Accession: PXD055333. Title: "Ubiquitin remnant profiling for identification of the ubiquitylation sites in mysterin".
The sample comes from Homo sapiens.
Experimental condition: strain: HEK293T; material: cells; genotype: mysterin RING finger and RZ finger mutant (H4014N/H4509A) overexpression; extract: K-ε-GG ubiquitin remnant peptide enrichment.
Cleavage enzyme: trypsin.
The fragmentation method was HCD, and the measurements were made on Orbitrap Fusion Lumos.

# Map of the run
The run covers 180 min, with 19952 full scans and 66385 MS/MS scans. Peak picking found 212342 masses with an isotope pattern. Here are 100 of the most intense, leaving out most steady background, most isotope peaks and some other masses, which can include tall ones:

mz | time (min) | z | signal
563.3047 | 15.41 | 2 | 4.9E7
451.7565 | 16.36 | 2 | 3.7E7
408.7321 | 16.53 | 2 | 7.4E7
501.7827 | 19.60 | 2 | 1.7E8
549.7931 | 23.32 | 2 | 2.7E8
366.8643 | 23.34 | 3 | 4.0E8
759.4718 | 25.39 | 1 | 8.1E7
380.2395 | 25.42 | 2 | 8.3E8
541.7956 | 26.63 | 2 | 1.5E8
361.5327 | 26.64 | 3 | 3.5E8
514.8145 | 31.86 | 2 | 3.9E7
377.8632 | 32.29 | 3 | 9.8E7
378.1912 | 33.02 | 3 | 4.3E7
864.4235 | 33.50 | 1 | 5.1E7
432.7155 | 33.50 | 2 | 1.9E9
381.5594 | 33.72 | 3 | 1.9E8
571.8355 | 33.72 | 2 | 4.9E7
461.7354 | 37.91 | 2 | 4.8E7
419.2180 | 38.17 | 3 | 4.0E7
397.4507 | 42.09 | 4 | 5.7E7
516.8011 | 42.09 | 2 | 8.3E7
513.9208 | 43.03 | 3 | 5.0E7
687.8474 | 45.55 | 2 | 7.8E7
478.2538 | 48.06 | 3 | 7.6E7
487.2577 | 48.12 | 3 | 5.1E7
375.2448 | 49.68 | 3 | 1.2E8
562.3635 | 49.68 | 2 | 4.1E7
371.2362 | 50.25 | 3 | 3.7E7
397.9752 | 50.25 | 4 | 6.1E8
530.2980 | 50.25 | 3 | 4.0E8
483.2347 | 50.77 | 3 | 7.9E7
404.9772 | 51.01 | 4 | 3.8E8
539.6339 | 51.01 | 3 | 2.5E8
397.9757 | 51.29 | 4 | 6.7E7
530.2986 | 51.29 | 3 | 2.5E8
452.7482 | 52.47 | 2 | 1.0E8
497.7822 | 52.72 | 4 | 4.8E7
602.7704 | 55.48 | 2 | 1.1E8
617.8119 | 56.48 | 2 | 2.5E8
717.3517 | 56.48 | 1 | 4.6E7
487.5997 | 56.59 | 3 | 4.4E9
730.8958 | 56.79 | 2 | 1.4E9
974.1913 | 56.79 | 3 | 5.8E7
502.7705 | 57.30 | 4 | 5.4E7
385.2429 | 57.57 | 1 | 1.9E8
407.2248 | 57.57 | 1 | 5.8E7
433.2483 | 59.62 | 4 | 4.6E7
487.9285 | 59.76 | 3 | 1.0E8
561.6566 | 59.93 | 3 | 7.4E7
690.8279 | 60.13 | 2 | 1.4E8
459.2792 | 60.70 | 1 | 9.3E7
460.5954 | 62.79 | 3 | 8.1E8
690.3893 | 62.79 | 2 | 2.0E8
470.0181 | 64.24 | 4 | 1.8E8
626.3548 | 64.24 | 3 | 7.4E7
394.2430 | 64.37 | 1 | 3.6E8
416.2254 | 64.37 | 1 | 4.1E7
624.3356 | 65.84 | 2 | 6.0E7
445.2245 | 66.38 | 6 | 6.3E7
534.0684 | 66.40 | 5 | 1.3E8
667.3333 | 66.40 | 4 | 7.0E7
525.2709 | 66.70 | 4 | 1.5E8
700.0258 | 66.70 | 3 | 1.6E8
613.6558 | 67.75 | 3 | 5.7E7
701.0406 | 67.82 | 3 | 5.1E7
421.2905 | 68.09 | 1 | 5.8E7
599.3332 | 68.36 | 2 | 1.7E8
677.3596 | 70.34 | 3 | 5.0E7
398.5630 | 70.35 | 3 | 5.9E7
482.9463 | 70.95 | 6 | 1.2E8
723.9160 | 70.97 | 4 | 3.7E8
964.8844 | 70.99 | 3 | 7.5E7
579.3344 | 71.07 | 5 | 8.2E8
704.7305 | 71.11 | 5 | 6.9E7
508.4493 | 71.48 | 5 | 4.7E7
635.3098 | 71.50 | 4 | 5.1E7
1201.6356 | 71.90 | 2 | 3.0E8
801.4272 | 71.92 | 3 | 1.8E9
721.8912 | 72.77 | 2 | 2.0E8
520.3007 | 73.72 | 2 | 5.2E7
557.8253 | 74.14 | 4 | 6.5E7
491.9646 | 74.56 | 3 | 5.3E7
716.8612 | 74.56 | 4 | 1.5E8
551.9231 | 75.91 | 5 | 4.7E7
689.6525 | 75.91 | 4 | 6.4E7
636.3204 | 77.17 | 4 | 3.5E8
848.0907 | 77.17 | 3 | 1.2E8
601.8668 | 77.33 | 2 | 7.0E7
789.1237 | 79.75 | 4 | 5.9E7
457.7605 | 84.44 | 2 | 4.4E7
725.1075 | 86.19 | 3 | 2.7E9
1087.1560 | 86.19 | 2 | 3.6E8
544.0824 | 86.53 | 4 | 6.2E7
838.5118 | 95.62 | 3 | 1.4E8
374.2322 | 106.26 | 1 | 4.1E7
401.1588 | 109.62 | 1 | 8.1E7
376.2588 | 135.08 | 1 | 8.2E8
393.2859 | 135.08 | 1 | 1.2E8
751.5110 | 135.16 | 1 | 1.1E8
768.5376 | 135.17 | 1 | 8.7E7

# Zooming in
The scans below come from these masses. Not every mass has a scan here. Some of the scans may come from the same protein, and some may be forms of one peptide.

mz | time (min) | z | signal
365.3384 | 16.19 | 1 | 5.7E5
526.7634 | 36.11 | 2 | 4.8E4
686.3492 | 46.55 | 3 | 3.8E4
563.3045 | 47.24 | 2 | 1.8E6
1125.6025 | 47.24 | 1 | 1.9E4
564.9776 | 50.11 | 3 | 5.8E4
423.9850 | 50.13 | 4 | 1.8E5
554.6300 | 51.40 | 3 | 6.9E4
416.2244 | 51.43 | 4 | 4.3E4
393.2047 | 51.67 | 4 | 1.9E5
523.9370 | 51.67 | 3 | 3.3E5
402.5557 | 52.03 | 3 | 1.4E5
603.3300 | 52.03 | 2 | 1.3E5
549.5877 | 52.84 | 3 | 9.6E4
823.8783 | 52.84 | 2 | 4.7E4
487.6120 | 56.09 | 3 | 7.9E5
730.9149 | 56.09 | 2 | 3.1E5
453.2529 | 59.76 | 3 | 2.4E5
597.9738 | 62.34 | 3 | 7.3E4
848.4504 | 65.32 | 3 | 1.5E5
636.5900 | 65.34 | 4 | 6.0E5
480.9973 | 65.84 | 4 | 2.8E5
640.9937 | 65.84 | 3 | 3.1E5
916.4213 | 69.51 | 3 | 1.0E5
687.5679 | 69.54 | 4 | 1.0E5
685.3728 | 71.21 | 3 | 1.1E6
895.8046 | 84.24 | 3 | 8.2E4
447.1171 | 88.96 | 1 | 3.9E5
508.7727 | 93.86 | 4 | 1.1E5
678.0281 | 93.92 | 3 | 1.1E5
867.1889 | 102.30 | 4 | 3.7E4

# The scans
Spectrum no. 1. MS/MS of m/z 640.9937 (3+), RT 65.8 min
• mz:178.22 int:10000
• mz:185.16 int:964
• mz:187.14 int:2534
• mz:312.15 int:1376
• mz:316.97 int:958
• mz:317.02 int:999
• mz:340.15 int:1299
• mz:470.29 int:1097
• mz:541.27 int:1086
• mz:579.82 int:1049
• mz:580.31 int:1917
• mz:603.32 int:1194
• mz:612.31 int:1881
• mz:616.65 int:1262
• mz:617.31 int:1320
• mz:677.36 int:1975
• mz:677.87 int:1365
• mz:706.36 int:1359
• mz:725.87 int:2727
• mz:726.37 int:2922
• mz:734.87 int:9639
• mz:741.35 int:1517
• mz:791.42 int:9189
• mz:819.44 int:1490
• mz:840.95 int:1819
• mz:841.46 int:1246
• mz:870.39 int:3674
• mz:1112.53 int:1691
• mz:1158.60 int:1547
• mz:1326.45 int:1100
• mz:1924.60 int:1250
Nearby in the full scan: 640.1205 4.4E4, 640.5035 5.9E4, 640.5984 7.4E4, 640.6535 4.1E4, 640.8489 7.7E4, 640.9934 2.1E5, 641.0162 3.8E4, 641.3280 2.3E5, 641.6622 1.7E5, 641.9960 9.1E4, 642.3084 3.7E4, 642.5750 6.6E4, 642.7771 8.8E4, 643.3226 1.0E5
Ranked matches:
1. (-17.03)-QEVIDKLK(+114.04)EEAEQHK | 0.90
2. (-17.03)-QEVIDK(+114.04)LKEEAEQHK | 0.05
The doubt is over which residue is modified.
Source protein: NF-kappa-B essential modulator (IKBKG, Q9Y6K9)
Assignments (top candidate): y4 541.27, y5 612.31, y6 741.35, y7 870.39, y8 1112.53, y10(2+) 677.36, y11(2+) 734.87, y12(2+) 791.42, y13(2+) 840.95, b3 340.15, y11-18(2+) 725.87, a3 312.15, internal IDKL 470.29, y11-18(2+) iso1 726.37

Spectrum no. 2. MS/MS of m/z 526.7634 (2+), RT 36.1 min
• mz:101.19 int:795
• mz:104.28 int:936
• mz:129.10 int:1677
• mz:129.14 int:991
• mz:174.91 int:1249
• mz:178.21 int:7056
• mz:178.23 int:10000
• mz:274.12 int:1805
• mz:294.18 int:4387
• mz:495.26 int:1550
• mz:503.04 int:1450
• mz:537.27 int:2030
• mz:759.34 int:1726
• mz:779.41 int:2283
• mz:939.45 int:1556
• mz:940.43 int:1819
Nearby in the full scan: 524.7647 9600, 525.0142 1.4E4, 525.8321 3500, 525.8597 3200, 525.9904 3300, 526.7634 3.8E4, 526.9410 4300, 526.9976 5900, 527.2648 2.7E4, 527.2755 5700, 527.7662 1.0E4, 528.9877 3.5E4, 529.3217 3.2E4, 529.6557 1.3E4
Ranked matches:
1. LC(+57.02)K(+114.04)AGDFK | 0.99
Source protein: G-protein-signaling modulator 1 (GPSM1, Q86YR5)
Assignments: y2 294.18, y5 537.27, y6 779.41, y7 939.45, b2 274.12, b6 759.34, y1-18 129.10

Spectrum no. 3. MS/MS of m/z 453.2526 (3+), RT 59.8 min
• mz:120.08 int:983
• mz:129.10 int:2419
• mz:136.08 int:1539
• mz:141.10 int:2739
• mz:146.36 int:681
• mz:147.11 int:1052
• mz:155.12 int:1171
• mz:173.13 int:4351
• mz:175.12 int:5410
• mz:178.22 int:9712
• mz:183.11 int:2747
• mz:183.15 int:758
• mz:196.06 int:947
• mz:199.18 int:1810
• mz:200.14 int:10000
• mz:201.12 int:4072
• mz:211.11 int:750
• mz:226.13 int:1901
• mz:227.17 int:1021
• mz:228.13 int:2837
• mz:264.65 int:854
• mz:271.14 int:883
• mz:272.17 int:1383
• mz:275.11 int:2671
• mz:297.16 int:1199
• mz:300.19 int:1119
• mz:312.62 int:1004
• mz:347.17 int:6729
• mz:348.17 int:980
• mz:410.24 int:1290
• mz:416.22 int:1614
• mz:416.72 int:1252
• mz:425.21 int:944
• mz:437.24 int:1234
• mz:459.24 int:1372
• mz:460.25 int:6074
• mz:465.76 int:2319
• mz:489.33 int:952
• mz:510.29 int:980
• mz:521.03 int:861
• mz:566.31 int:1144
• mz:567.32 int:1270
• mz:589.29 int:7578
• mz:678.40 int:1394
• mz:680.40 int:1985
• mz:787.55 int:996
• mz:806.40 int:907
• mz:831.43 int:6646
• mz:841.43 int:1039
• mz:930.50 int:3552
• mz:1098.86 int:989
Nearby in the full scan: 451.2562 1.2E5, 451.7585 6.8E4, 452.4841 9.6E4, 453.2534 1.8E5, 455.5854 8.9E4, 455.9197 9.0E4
Ranked matches:
1. NLSLVK(+114.04)ELGDR | 0.99
Source protein: G-protein-signaling modulator 1 (GPSM1, Q86YR5)
Assignments: y1 175.12, y3 347.17, y4 460.25, y5 589.29, y6 831.43, y6(2+) 416.22, y7 930.50, y7(2+) 465.76, b2 228.13, b2-17 211.11, b3-18 297.16, b4-18 410.24, b5-17 510.29, a2 200.14, internal LS-28 173.13, internal LS-18 183.11, internal LS 201.12, internal SLV 300.19

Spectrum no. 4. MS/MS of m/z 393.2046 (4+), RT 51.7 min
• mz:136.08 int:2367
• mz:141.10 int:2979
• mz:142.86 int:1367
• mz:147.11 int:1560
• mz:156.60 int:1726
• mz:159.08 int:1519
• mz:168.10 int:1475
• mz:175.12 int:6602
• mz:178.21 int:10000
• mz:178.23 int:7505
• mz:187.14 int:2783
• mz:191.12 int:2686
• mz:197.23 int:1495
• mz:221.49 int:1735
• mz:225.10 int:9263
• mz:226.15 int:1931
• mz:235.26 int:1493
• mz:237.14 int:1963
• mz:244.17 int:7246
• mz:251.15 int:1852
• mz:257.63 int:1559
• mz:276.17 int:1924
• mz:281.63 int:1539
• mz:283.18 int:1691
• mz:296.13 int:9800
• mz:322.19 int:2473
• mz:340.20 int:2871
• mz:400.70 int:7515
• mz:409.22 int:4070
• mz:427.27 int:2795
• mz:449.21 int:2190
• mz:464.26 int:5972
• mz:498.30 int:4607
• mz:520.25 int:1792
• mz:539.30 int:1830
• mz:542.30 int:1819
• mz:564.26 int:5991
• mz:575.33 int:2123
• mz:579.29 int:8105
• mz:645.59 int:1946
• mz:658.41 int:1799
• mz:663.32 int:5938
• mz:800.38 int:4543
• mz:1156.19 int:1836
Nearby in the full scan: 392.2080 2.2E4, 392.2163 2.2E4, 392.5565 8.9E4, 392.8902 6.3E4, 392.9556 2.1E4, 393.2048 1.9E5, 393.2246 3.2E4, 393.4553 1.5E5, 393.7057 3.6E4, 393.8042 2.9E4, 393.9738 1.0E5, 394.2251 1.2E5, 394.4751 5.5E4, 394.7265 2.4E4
Ranked matches:
1. SHAIFTIHVC(+57.02)QTR | 0.99
Source protein: Kinesin-like protein KIF21A (KIF21A, Q7Z4S6)
Assignments: y1 175.12, y2 276.17, y5 663.32, y6 800.38, y6(2+) 400.70, b2 225.10, b3 296.13, b4 409.22, internal HAI 322.19

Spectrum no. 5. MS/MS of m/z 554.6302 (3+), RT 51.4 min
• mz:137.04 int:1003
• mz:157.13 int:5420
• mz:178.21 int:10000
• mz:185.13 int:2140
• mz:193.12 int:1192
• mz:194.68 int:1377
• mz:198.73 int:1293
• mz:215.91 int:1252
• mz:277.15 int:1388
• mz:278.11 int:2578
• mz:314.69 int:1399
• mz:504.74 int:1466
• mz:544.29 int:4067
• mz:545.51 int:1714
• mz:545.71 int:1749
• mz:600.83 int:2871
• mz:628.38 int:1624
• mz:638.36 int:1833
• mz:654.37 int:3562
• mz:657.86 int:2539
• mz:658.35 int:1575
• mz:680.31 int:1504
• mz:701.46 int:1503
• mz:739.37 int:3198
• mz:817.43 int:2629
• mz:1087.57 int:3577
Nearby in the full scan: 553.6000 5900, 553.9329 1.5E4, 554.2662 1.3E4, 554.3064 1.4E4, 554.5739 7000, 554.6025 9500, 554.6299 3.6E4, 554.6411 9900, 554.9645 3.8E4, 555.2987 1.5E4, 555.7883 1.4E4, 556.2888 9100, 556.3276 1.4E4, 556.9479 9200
Ranked matches:
1. ALYNIGNVYHAK(+114.04)GK | 0.65
2. ALYNIGNVYHAKGK(+114.04) | 0.20
The doubt is over which residue is modified.
Source protein: G-protein-signaling modulator 1 (GPSM1, Q86YR5) (or a close relative)
Assignments (top candidate): y5 654.37, y6 817.43, y9 1087.57, y9(2+) 544.29, y10(2+) 600.83, y11(2+) 657.86, y12(2+) 739.37, b2 185.13, a2 157.13, internal LY 277.15, internal YN 278.11

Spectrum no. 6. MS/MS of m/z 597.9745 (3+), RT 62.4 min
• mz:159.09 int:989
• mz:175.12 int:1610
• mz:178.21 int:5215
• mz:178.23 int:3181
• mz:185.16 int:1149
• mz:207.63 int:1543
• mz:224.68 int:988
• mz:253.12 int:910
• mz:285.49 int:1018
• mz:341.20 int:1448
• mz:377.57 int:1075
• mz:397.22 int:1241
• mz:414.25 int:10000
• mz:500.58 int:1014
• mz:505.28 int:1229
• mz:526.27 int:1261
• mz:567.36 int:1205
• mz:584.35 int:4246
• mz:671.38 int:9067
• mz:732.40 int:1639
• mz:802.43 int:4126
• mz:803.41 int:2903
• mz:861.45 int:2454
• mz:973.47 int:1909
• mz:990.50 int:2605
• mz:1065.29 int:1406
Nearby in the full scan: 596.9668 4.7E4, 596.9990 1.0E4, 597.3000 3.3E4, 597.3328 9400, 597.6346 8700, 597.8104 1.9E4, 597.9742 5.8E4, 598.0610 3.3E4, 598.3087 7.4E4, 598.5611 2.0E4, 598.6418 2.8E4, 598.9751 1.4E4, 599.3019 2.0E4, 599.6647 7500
Ranked matches:
1. K(+114.04)YVLNEEMSGLPAAR | 0.99
Source protein: Fatty acyl-CoA reductase 1 (FAR1, Q8WVX9)
Assignments: y1 175.12, y4 414.25, y4(2+) 207.63, y6 584.35, y7 671.38, y8 802.43, b3 505.28, b5 732.40, b6 861.45, b7 990.50, y4-17 397.22

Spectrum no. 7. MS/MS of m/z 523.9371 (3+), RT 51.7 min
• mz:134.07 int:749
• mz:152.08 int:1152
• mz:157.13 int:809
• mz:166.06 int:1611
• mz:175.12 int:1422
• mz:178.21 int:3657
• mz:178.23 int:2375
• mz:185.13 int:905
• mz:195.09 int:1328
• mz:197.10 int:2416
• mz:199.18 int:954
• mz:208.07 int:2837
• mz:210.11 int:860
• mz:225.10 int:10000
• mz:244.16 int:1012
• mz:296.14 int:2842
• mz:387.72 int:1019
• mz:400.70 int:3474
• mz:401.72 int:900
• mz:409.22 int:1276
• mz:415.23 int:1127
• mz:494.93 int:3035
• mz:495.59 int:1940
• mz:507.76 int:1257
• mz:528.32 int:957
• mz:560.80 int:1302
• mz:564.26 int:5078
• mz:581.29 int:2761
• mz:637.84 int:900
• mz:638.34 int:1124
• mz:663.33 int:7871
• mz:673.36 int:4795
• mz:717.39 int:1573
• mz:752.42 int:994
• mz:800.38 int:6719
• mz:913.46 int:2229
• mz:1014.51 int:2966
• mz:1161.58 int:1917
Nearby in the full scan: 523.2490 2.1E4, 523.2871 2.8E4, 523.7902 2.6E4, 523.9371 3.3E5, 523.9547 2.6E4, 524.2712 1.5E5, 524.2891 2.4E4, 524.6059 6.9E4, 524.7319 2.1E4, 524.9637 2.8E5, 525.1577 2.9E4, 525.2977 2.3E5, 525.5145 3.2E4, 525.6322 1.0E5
The same neutral mass as scan 4, in a different charge state and at about the same time. Shared peaks include scan 4's b2, b3, b4, y1, y5, y6 and y6(2+).
Ranked matches:
1. SHAIFTIHVC(+57.02)QTR | 0.99
Source protein: Kinesin-like protein KIF21A (KIF21A, Q7Z4S6)
Assignments: y1 175.12, y4 564.26, y5 663.33, y6 800.38, y6(2+) 400.70, y7 913.46, y8 1014.51, y8(2+) 507.76, y9 1161.58, y9(2+) 581.29, y10(2+) 637.84, y11(2+) 673.36, y12(3+) 494.93, b2 225.10, b3 296.14, b4 409.22, b7-18 752.42, a2 197.10, internal AI-28 157.13, internal AI 185.13, y10(2+) iso1 638.34

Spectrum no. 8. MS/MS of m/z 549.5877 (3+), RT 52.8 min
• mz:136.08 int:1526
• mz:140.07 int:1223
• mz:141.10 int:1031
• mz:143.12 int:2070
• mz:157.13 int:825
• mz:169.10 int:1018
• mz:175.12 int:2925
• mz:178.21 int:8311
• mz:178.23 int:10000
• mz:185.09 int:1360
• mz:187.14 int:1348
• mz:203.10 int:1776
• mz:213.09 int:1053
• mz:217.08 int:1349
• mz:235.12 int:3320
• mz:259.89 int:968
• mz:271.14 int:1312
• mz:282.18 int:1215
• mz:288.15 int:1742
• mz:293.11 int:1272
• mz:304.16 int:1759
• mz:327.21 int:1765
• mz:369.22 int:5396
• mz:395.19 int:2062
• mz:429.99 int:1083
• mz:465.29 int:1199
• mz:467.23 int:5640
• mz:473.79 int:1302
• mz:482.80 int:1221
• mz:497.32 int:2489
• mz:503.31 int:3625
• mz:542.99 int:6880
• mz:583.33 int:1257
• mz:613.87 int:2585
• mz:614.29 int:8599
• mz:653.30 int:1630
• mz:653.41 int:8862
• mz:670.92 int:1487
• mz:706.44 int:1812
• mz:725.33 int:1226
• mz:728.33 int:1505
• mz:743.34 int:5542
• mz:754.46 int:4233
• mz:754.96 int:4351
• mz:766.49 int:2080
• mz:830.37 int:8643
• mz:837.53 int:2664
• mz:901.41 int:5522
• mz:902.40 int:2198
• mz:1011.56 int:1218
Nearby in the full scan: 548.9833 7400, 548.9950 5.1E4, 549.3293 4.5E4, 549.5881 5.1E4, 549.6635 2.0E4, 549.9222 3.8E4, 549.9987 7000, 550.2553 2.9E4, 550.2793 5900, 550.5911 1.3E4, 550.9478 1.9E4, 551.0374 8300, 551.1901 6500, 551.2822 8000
Ranked matches:
1. ETLC(+57.02)K(+114.04)ASEFYER | 0.99
Source protein: G-protein-signaling modulator 1 (GPSM1, Q86YR5)
Assignments: y1 175.12, y2 304.16, y3 467.23, y4 614.29, y5 743.34, y6 830.37, y7 901.41, y5-18 725.33, b2-18 213.09, b5-18 728.33, a2 203.10, Imm-Y 136.08

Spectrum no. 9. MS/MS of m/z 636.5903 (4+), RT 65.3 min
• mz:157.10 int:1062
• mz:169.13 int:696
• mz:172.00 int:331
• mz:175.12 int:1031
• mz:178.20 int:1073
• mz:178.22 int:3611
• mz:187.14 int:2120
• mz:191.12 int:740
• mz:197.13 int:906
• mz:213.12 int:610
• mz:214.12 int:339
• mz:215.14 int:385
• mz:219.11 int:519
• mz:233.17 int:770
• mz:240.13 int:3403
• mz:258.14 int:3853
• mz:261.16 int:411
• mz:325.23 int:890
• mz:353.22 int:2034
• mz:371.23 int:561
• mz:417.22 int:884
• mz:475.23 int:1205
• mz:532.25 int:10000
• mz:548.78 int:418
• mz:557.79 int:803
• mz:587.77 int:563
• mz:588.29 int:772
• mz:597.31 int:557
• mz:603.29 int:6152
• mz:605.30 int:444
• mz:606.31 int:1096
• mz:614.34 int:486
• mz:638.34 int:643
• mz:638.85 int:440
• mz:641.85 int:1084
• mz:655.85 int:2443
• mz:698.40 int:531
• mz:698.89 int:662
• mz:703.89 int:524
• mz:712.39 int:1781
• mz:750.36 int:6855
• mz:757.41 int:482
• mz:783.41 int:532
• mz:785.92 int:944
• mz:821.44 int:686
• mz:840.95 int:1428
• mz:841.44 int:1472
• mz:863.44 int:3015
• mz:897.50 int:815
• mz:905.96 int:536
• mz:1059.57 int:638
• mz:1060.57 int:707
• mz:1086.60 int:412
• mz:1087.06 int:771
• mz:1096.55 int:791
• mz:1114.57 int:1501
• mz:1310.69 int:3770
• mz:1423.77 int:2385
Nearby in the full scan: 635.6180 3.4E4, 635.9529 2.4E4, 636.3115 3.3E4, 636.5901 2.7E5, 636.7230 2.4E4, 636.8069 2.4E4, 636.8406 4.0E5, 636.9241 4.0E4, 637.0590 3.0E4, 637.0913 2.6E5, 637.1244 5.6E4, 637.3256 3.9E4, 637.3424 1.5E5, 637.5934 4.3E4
Ranked matches:
1. GVTIPYRPK(+114.04)PSSSPVIFAGGQDR | 0.99
Source protein: Poly(rC)-binding protein 2 (PCBP2, Q15366)
Assignments: y1 175.12, y4 475.23, y5 532.25, y6 603.29, y7 750.36, y8 863.44, y10 1059.57, y17(3+) 638.34, y19(2+) 1087.06, b2 157.10, b3 258.14, b4 371.23, b15(2+) 840.95, b16(2+) 897.50, b3-18 240.13, b4-18 353.22, internal PV-28 169.13, internal TI-28 187.14, internal FA-28 191.12, internal PV 197.13, internal TI 215.14, internal FA 219.11, internal PYR 417.22, y10 iso1 1060.57

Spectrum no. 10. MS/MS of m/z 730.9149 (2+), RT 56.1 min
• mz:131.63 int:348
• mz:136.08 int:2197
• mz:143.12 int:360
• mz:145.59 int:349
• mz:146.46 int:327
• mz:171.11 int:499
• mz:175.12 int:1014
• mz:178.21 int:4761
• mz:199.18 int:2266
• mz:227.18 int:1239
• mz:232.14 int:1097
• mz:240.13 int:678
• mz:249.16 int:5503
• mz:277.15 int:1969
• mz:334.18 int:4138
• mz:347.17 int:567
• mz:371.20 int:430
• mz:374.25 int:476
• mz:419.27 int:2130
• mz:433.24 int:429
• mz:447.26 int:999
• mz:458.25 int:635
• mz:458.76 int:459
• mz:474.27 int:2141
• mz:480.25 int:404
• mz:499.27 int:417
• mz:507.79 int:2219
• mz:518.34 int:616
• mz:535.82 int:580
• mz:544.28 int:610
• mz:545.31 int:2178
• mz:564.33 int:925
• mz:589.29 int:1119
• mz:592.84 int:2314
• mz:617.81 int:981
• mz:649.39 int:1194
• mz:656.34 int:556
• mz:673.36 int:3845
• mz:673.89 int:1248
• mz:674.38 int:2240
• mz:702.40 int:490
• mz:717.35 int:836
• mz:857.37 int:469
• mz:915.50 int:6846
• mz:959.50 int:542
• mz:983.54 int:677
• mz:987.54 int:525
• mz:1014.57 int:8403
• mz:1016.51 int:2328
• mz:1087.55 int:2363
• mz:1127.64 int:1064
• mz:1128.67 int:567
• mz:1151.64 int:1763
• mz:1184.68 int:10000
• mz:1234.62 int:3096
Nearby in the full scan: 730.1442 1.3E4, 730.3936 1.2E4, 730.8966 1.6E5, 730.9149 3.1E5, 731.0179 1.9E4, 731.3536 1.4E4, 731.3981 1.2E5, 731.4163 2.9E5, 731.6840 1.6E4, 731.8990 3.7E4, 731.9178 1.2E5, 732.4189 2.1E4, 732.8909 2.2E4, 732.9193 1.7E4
Ranked matches:
1. YIGIVK(+114.04)QAGLER | 0.99
Source protein: Heterogeneous nuclear ribonucleoprotein F (HNRNPF, P52597)
Assignments: y1 175.12, y4 474.27, y5 545.31, y6 673.36, y7 915.50, y7(2+) 458.25, y8 1014.57, y8(2+) 507.79, y9 1127.64, y9(2+) 564.33, y10 1184.68, y10(2+) 592.84, y11(2+) 649.39, b2 277.15, b3 334.18, b4 447.26, b7(2+) 458.76, y6-17 656.34, y8-17(2+) 499.27, a2 249.16, a4 419.27, internal IG-28 143.12, internal IG 171.11, internal K(+114.04)Q 371.20, Imm-Y 136.08

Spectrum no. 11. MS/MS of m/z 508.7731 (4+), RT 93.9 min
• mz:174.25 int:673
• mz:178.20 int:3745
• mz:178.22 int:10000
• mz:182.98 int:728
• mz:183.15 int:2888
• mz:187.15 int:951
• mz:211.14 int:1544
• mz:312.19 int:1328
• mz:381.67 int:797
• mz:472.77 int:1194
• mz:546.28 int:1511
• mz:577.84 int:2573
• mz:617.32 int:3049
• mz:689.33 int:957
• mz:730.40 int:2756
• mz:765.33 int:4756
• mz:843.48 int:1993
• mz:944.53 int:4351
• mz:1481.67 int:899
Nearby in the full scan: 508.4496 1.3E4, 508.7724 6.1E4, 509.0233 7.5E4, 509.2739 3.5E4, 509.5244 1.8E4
Ranked matches:
1. KMDADGFLPITLIASFHR | 0.90
Source protein: La-related protein 1 (LARP1, Q6PKG0)
Assignments: y4 546.28, y5 617.32, y6 730.40, y7 843.48, y8 944.53, y8(2+) 472.77, y10(2+) 577.84, b7 765.33, internal LP-28 183.15, internal LP 211.14, internal PIT 312.19

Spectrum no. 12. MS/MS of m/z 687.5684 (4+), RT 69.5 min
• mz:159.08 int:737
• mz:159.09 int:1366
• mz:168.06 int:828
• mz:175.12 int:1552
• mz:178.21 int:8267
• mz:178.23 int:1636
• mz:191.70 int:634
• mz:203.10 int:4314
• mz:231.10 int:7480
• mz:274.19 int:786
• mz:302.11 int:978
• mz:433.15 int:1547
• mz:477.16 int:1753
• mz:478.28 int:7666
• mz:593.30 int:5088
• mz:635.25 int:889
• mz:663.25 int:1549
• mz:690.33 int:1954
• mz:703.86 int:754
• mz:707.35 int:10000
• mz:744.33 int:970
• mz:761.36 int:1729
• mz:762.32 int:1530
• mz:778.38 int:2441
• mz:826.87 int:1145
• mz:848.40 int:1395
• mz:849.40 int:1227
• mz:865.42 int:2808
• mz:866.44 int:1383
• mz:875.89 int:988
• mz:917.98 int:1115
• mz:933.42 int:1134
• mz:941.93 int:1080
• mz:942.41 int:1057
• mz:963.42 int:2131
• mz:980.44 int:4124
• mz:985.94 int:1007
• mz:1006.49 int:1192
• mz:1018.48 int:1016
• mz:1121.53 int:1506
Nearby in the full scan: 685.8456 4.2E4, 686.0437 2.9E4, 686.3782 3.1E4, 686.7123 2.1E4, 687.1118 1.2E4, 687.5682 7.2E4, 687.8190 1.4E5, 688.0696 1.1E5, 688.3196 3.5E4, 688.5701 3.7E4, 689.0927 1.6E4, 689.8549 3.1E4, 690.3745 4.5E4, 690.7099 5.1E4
Ranked matches:
1. TEMDWVLK(+114.04)HSGPNSADSANDGFVR | 0.99
Source protein: Heterogeneous nuclear ribonucleoprotein F (HNRNPF, P52597)
Assignments: y1 175.12, y2 274.19, y4 478.28, y5 593.30, y6 707.35, y7 778.38, y8 865.42, y9 980.44, b2 231.10, b4 477.16, b5 663.25, b16(2+) 941.93, y6-17 690.33, y7-17 761.36, y9-17 963.42, b15-17(2+) 875.89, a2 203.10, a5 635.25, internal SA 159.08, internal DW 302.11, Imm-W 159.09

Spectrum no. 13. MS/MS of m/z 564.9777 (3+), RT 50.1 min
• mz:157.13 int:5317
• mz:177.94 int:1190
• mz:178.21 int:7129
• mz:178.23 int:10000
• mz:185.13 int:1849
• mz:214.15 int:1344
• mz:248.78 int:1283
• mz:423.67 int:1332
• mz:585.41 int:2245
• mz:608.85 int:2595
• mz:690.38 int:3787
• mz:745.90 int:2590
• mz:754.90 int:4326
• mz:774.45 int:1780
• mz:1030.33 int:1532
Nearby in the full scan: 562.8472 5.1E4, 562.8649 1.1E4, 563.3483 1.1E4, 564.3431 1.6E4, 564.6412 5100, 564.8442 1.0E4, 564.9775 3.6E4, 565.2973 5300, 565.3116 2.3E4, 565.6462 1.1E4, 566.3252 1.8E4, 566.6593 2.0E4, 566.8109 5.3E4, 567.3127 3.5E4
Ranked matches:
1. ALEYHK(+114.04)HDLLLAR | 0.90
Source protein: G-protein-signaling modulator 1 (GPSM1, Q86YR5)
Assignments: y5 585.41, y9(2+) 608.85, y10(2+) 690.38, y11(2+) 754.90, b2 185.13, y11-18(2+) 745.90, a2 157.13

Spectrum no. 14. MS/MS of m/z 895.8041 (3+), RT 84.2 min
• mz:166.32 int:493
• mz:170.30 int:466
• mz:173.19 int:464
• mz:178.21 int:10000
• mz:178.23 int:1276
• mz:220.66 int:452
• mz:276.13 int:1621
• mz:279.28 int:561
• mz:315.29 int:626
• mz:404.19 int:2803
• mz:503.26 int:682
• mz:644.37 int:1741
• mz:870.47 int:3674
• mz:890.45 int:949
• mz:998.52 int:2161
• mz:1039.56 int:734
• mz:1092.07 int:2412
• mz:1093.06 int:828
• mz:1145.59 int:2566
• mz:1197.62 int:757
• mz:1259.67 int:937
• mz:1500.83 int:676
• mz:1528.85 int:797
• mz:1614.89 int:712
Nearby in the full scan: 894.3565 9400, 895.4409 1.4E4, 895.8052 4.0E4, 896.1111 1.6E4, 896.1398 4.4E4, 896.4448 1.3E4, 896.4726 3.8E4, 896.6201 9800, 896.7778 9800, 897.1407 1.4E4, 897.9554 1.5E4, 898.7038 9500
Ranked matches:
1. FQQVPTDALANK(+114.04)LFGAPEPSTIAR | 0.90
Source protein: La-related protein 1 (LARP1, Q6PKG0)
Assignments: y6 644.37, y8 870.47, y10 998.52, y11 1145.59, y13 1500.83, y20(2+) 1092.07, b2 276.13, b3 404.19, b4 503.26

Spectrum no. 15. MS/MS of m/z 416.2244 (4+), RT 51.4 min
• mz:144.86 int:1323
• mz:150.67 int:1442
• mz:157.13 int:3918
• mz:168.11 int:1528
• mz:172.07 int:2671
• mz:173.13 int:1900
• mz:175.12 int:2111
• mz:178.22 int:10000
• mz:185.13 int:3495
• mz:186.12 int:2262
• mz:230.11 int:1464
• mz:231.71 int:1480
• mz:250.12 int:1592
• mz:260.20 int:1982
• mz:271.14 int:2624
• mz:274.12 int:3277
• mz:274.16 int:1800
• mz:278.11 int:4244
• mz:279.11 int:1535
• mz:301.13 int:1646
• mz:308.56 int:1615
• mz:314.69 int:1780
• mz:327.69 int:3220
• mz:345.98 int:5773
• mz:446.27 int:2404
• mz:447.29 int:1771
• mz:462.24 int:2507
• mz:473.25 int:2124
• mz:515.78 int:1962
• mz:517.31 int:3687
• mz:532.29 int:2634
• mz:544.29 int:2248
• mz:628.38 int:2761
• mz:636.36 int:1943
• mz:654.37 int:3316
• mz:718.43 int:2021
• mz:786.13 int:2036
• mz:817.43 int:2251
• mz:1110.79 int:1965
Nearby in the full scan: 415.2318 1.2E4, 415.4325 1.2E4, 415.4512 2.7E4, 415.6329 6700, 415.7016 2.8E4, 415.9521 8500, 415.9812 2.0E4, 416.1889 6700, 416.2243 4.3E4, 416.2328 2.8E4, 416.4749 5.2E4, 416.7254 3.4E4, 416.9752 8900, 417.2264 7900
Ranked matches:
1. ALYNIGNVYHAK(+114.04)GK | 0.90
2. ALYNLGNVYHAK(+114.04)GK | 0.05
The sequence fits with Ile and with Leu.
Source protein: G-protein-signaling modulator 1 (GPSM1, Q86YR5) (or a close relative)
Assignments (top candidate): y3 446.27, y4 517.31, y5 654.37, y5(2+) 327.69, y6 817.43, y8(2+) 515.78, y9(2+) 544.29, b2 185.13, b4 462.24, y2-18 186.12, a2 157.13, internal GNV 271.14

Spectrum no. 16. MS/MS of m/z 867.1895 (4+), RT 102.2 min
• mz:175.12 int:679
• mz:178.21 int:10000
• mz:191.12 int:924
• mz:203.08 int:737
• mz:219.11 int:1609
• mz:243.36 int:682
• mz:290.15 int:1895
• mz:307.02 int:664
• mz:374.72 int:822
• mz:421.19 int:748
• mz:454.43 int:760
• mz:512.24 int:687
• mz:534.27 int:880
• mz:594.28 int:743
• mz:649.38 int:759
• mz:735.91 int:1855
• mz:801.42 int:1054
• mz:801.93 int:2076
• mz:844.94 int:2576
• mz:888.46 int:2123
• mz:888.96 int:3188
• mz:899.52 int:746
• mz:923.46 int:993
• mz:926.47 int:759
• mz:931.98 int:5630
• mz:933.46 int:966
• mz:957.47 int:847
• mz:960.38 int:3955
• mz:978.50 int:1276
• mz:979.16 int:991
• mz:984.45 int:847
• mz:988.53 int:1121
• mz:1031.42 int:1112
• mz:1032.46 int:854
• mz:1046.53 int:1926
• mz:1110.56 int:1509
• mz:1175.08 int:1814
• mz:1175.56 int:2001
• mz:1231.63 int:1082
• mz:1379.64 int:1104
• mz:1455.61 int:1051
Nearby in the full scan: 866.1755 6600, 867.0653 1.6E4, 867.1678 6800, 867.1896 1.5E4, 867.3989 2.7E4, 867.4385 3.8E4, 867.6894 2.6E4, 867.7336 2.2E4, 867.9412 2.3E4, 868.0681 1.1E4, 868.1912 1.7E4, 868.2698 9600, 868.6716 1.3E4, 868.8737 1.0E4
Ranked matches:
1. AFAMIIDK(+114.04)LEEDISSSMTNSTAASRPPVTLR | 0.90
Source protein: Poly(rC)-binding protein 2 (PCBP2, Q15366)
Assignments: y1 175.12, y14(2+) 735.91, y15(2+) 801.42, y16(2+) 844.94, y17(2+) 888.46, y18(2+) 931.98, y19(2+) 988.53, y21(2+) 1110.56, y22(2+) 1175.08, y23(2+) 1231.63, b2 219.11, b3 290.15, b4 421.19, b5 534.27, y18-17(2+) 923.46, a2 191.12, internal AM 203.08, y17(2+) iso1 888.96

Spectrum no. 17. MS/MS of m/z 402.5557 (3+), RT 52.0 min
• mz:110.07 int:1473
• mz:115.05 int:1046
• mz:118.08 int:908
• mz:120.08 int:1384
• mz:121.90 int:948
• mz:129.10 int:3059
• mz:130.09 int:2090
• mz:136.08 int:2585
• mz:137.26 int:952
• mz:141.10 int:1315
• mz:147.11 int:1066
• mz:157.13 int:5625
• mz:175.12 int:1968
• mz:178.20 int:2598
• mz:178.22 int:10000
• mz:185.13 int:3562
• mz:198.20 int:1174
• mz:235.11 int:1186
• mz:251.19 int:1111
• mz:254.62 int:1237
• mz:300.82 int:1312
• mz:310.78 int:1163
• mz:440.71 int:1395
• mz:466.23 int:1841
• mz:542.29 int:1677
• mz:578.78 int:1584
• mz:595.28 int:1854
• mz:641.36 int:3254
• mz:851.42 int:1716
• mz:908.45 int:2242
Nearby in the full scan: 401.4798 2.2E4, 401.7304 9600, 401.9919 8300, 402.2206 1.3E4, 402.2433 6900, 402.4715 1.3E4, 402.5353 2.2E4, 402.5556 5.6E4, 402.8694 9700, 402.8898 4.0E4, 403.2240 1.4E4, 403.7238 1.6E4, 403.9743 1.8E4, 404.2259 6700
Ranked matches:
1. LAIAK(+114.04)EFGDK | 0.99
Source protein: G-protein-signaling modulator 1 (GPSM1, Q86YR5)
Assignments: y1 147.11, y4 466.23, y5 595.28, y7 908.45, b2 185.13, y1-18 129.10, y1-17 130.09, a2 157.13, Imm-F 120.08

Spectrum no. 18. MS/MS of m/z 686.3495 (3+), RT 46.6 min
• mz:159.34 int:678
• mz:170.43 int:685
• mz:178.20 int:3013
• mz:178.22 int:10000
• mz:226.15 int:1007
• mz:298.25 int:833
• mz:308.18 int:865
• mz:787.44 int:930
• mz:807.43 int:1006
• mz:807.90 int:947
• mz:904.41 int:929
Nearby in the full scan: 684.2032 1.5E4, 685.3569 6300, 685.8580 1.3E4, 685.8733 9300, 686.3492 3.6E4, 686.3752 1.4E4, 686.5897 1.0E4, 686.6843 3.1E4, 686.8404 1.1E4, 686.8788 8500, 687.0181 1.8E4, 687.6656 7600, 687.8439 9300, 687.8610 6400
Ranked matches:
1. MSPKPELTEEQK(+114.04)QEIR | 0.55
Source protein: Centrin-2 (CETN2, P41208), if the peptide is right
Assignments: y5 787.44, y12(2+) 807.43

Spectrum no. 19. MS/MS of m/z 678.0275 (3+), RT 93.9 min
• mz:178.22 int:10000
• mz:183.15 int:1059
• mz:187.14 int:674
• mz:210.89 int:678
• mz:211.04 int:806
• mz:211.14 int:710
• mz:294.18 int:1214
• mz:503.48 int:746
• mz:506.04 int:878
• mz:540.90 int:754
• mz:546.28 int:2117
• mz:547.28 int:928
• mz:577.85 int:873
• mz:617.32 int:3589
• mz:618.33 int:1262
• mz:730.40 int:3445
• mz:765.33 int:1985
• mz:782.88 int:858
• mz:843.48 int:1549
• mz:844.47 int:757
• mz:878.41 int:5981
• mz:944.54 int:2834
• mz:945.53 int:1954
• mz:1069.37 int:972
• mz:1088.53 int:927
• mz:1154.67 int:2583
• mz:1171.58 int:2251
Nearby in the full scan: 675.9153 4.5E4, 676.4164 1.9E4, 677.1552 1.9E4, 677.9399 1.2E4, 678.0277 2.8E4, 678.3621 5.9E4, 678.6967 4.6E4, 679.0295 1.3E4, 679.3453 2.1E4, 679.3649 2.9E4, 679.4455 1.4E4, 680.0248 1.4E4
The same neutral mass as scan 11, in a different charge state and at about the same time. Recurring here: scan 11's b7, y4, y5, y6, y7, y8 and y10(2+).
Ranked matches:
1. KMDADGFLPITLIASFHR | 0.90
Source protein: La-related protein 1 (LARP1, Q6PKG0)
Assignments: y4 546.28, y5 617.32, y6 730.40, y7 843.48, y8 944.54, y10 1154.67, y10(2+) 577.85, b7 765.33, b8 878.41, b11-18 1171.58, internal LP-28 183.15, internal LP 211.14

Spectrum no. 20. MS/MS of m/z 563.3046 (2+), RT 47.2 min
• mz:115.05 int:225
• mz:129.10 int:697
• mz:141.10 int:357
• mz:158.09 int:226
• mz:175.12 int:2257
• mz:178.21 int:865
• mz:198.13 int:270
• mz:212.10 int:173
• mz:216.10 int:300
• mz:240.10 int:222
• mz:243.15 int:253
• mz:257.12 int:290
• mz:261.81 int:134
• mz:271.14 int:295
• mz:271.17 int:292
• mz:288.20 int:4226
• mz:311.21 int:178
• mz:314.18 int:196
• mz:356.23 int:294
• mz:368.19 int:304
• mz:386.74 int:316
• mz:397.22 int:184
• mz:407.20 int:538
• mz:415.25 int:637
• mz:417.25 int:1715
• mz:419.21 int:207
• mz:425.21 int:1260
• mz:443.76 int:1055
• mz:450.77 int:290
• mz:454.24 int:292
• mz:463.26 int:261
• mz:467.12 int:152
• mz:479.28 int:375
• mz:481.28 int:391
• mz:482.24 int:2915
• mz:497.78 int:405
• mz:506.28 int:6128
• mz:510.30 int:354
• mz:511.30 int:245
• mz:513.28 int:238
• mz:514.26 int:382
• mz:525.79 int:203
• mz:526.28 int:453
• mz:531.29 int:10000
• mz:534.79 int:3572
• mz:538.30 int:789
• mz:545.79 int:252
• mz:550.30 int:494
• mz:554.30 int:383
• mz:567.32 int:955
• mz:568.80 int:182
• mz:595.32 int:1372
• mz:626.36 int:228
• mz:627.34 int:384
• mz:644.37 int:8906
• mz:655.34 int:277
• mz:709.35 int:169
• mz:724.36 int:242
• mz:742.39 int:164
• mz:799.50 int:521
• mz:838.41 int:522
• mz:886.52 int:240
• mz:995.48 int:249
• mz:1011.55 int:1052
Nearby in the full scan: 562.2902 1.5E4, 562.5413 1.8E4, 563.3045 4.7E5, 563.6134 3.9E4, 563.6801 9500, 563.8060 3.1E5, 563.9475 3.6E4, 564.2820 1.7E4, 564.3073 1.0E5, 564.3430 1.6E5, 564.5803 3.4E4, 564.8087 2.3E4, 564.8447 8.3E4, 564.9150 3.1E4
Ranked matches:
1. (-17.03)-QGAK(+114.04)INEIR | 0.99
Source protein: Poly(rC)-binding protein 2 (PCBP2, Q15366)
Assignments: y1 175.12, y2 288.20, y3 417.25, y4 531.29, y5 644.37, y6 886.52, y6(2+) 443.76, y7(2+) 479.28, b3 240.10, b4 482.24, b5 595.32, b7 838.41, y1-17 158.09, y2-17 271.17, y4-18 513.28, y4-17 514.26, y5-18 626.36, y5-17 627.34, a3 212.10, a4 454.24, a5 567.32, prec-18(2+) 554.30, internal AK(+114.04) 314.18, internal K(+114.04)I 356.23

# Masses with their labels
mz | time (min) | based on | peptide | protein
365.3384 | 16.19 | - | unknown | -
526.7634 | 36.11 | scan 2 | LC(+57.02)K(+114.04)AGDFK | GPSM1
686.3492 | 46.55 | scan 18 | MSPKPELTEEQK(+114.04)QEIR (uncertain) | CETN2, if the peptide is right
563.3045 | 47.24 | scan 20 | (-17.03)-QGAK(+114.04)INEIR | PCBP2
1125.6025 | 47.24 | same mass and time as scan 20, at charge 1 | (-17.03)-QGAK(+114.04)INEIR | PCBP2
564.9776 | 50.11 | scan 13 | ALEYHK(+114.04)HDLLLAR | GPSM1
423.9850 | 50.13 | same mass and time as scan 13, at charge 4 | ALEYHK(+114.04)HDLLLAR | GPSM1
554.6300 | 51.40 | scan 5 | ALYNIGNVYHAK(+114.04)GK (site uncertain) | GPSM1 (or a close relative)
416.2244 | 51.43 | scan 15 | ALYNIGNVYHAK(+114.04)GK | GPSM1 (or a close relative)
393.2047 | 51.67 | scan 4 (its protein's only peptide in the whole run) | SHAIFTIHVC(+57.02)QTR | KIF21A (rests on one peptide)
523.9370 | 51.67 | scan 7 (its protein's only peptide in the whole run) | SHAIFTIHVC(+57.02)QTR | KIF21A (rests on one peptide)
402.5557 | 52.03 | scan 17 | LAIAK(+114.04)EFGDK | GPSM1
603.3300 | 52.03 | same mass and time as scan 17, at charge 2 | LAIAK(+114.04)EFGDK | GPSM1
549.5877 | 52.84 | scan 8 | ETLC(+57.02)K(+114.04)ASEFYER | GPSM1
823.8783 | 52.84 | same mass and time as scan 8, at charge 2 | ETLC(+57.02)K(+114.04)ASEFYER | GPSM1
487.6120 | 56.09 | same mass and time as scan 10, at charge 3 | YIGIVK(+114.04)QAGLER | HNRNPF
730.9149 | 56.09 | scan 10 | YIGIVK(+114.04)QAGLER | HNRNPF
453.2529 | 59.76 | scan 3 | NLSLVK(+114.04)ELGDR | GPSM1
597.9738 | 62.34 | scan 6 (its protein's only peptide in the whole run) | K(+114.04)YVLNEEMSGLPAAR | FAR1 (rests on one peptide)
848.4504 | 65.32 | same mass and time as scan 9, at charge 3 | GVTIPYRPK(+114.04)PSSSPVIFAGGQDR | PCBP2
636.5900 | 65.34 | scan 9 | GVTIPYRPK(+114.04)PSSSPVIFAGGQDR | PCBP2
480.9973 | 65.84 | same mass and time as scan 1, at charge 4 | (-17.03)-QEVIDKLK(+114.04)EEAEQHK (site uncertain) | IKBKG
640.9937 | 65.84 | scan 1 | (-17.03)-QEVIDKLK(+114.04)EEAEQHK (site uncertain) | IKBKG
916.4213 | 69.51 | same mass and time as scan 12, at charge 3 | TEMDWVLK(+114.04)HSGPNSADSANDGFVR | HNRNPF
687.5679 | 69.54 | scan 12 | TEMDWVLK(+114.04)HSGPNSADSANDGFVR | HNRNPF
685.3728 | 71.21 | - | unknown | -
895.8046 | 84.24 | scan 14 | FQQVPTDALANK(+114.04)LFGAPEPSTIAR | LARP1
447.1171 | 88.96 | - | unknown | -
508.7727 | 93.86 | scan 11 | KMDADGFLPITLIASFHR | LARP1
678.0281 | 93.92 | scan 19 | KMDADGFLPITLIASFHR | LARP1
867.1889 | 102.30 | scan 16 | AFAMIIDK(+114.04)LEEDISSSMTNSTAASRPPVTLR | PCBP2

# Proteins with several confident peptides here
- Scans 2, 3, 5, 8, 13, 15 and 17: 6 peptides of G-protein-signaling modulator 1 (GPSM1, Q86YR5). These scans cover residues 38-45, 85-97, 148-161, 183-205 and 236-245 of its 675 residues. 1 of the peptides could also come from a close relative.
- Scans 9, 16 and 20: 3 peptides of Poly(rC)-binding protein 2 (PCBP2, Q15366). These scans cover residues 71-101, 177-199 and 306-314 of its 365 residues.
- Scans 10 and 12: 2 peptides of Heterogeneous nuclear ribonucleoprotein F (HNRNPF, P52597). These scans cover residues 91-114 and 219-230 of its 415 residues.
- Scans 11, 14 and 19: 2 peptides of La-related protein 1 (LARP1, Q6PKG0). These scans cover residues 429-446 and 742-765 of its 1096 residues.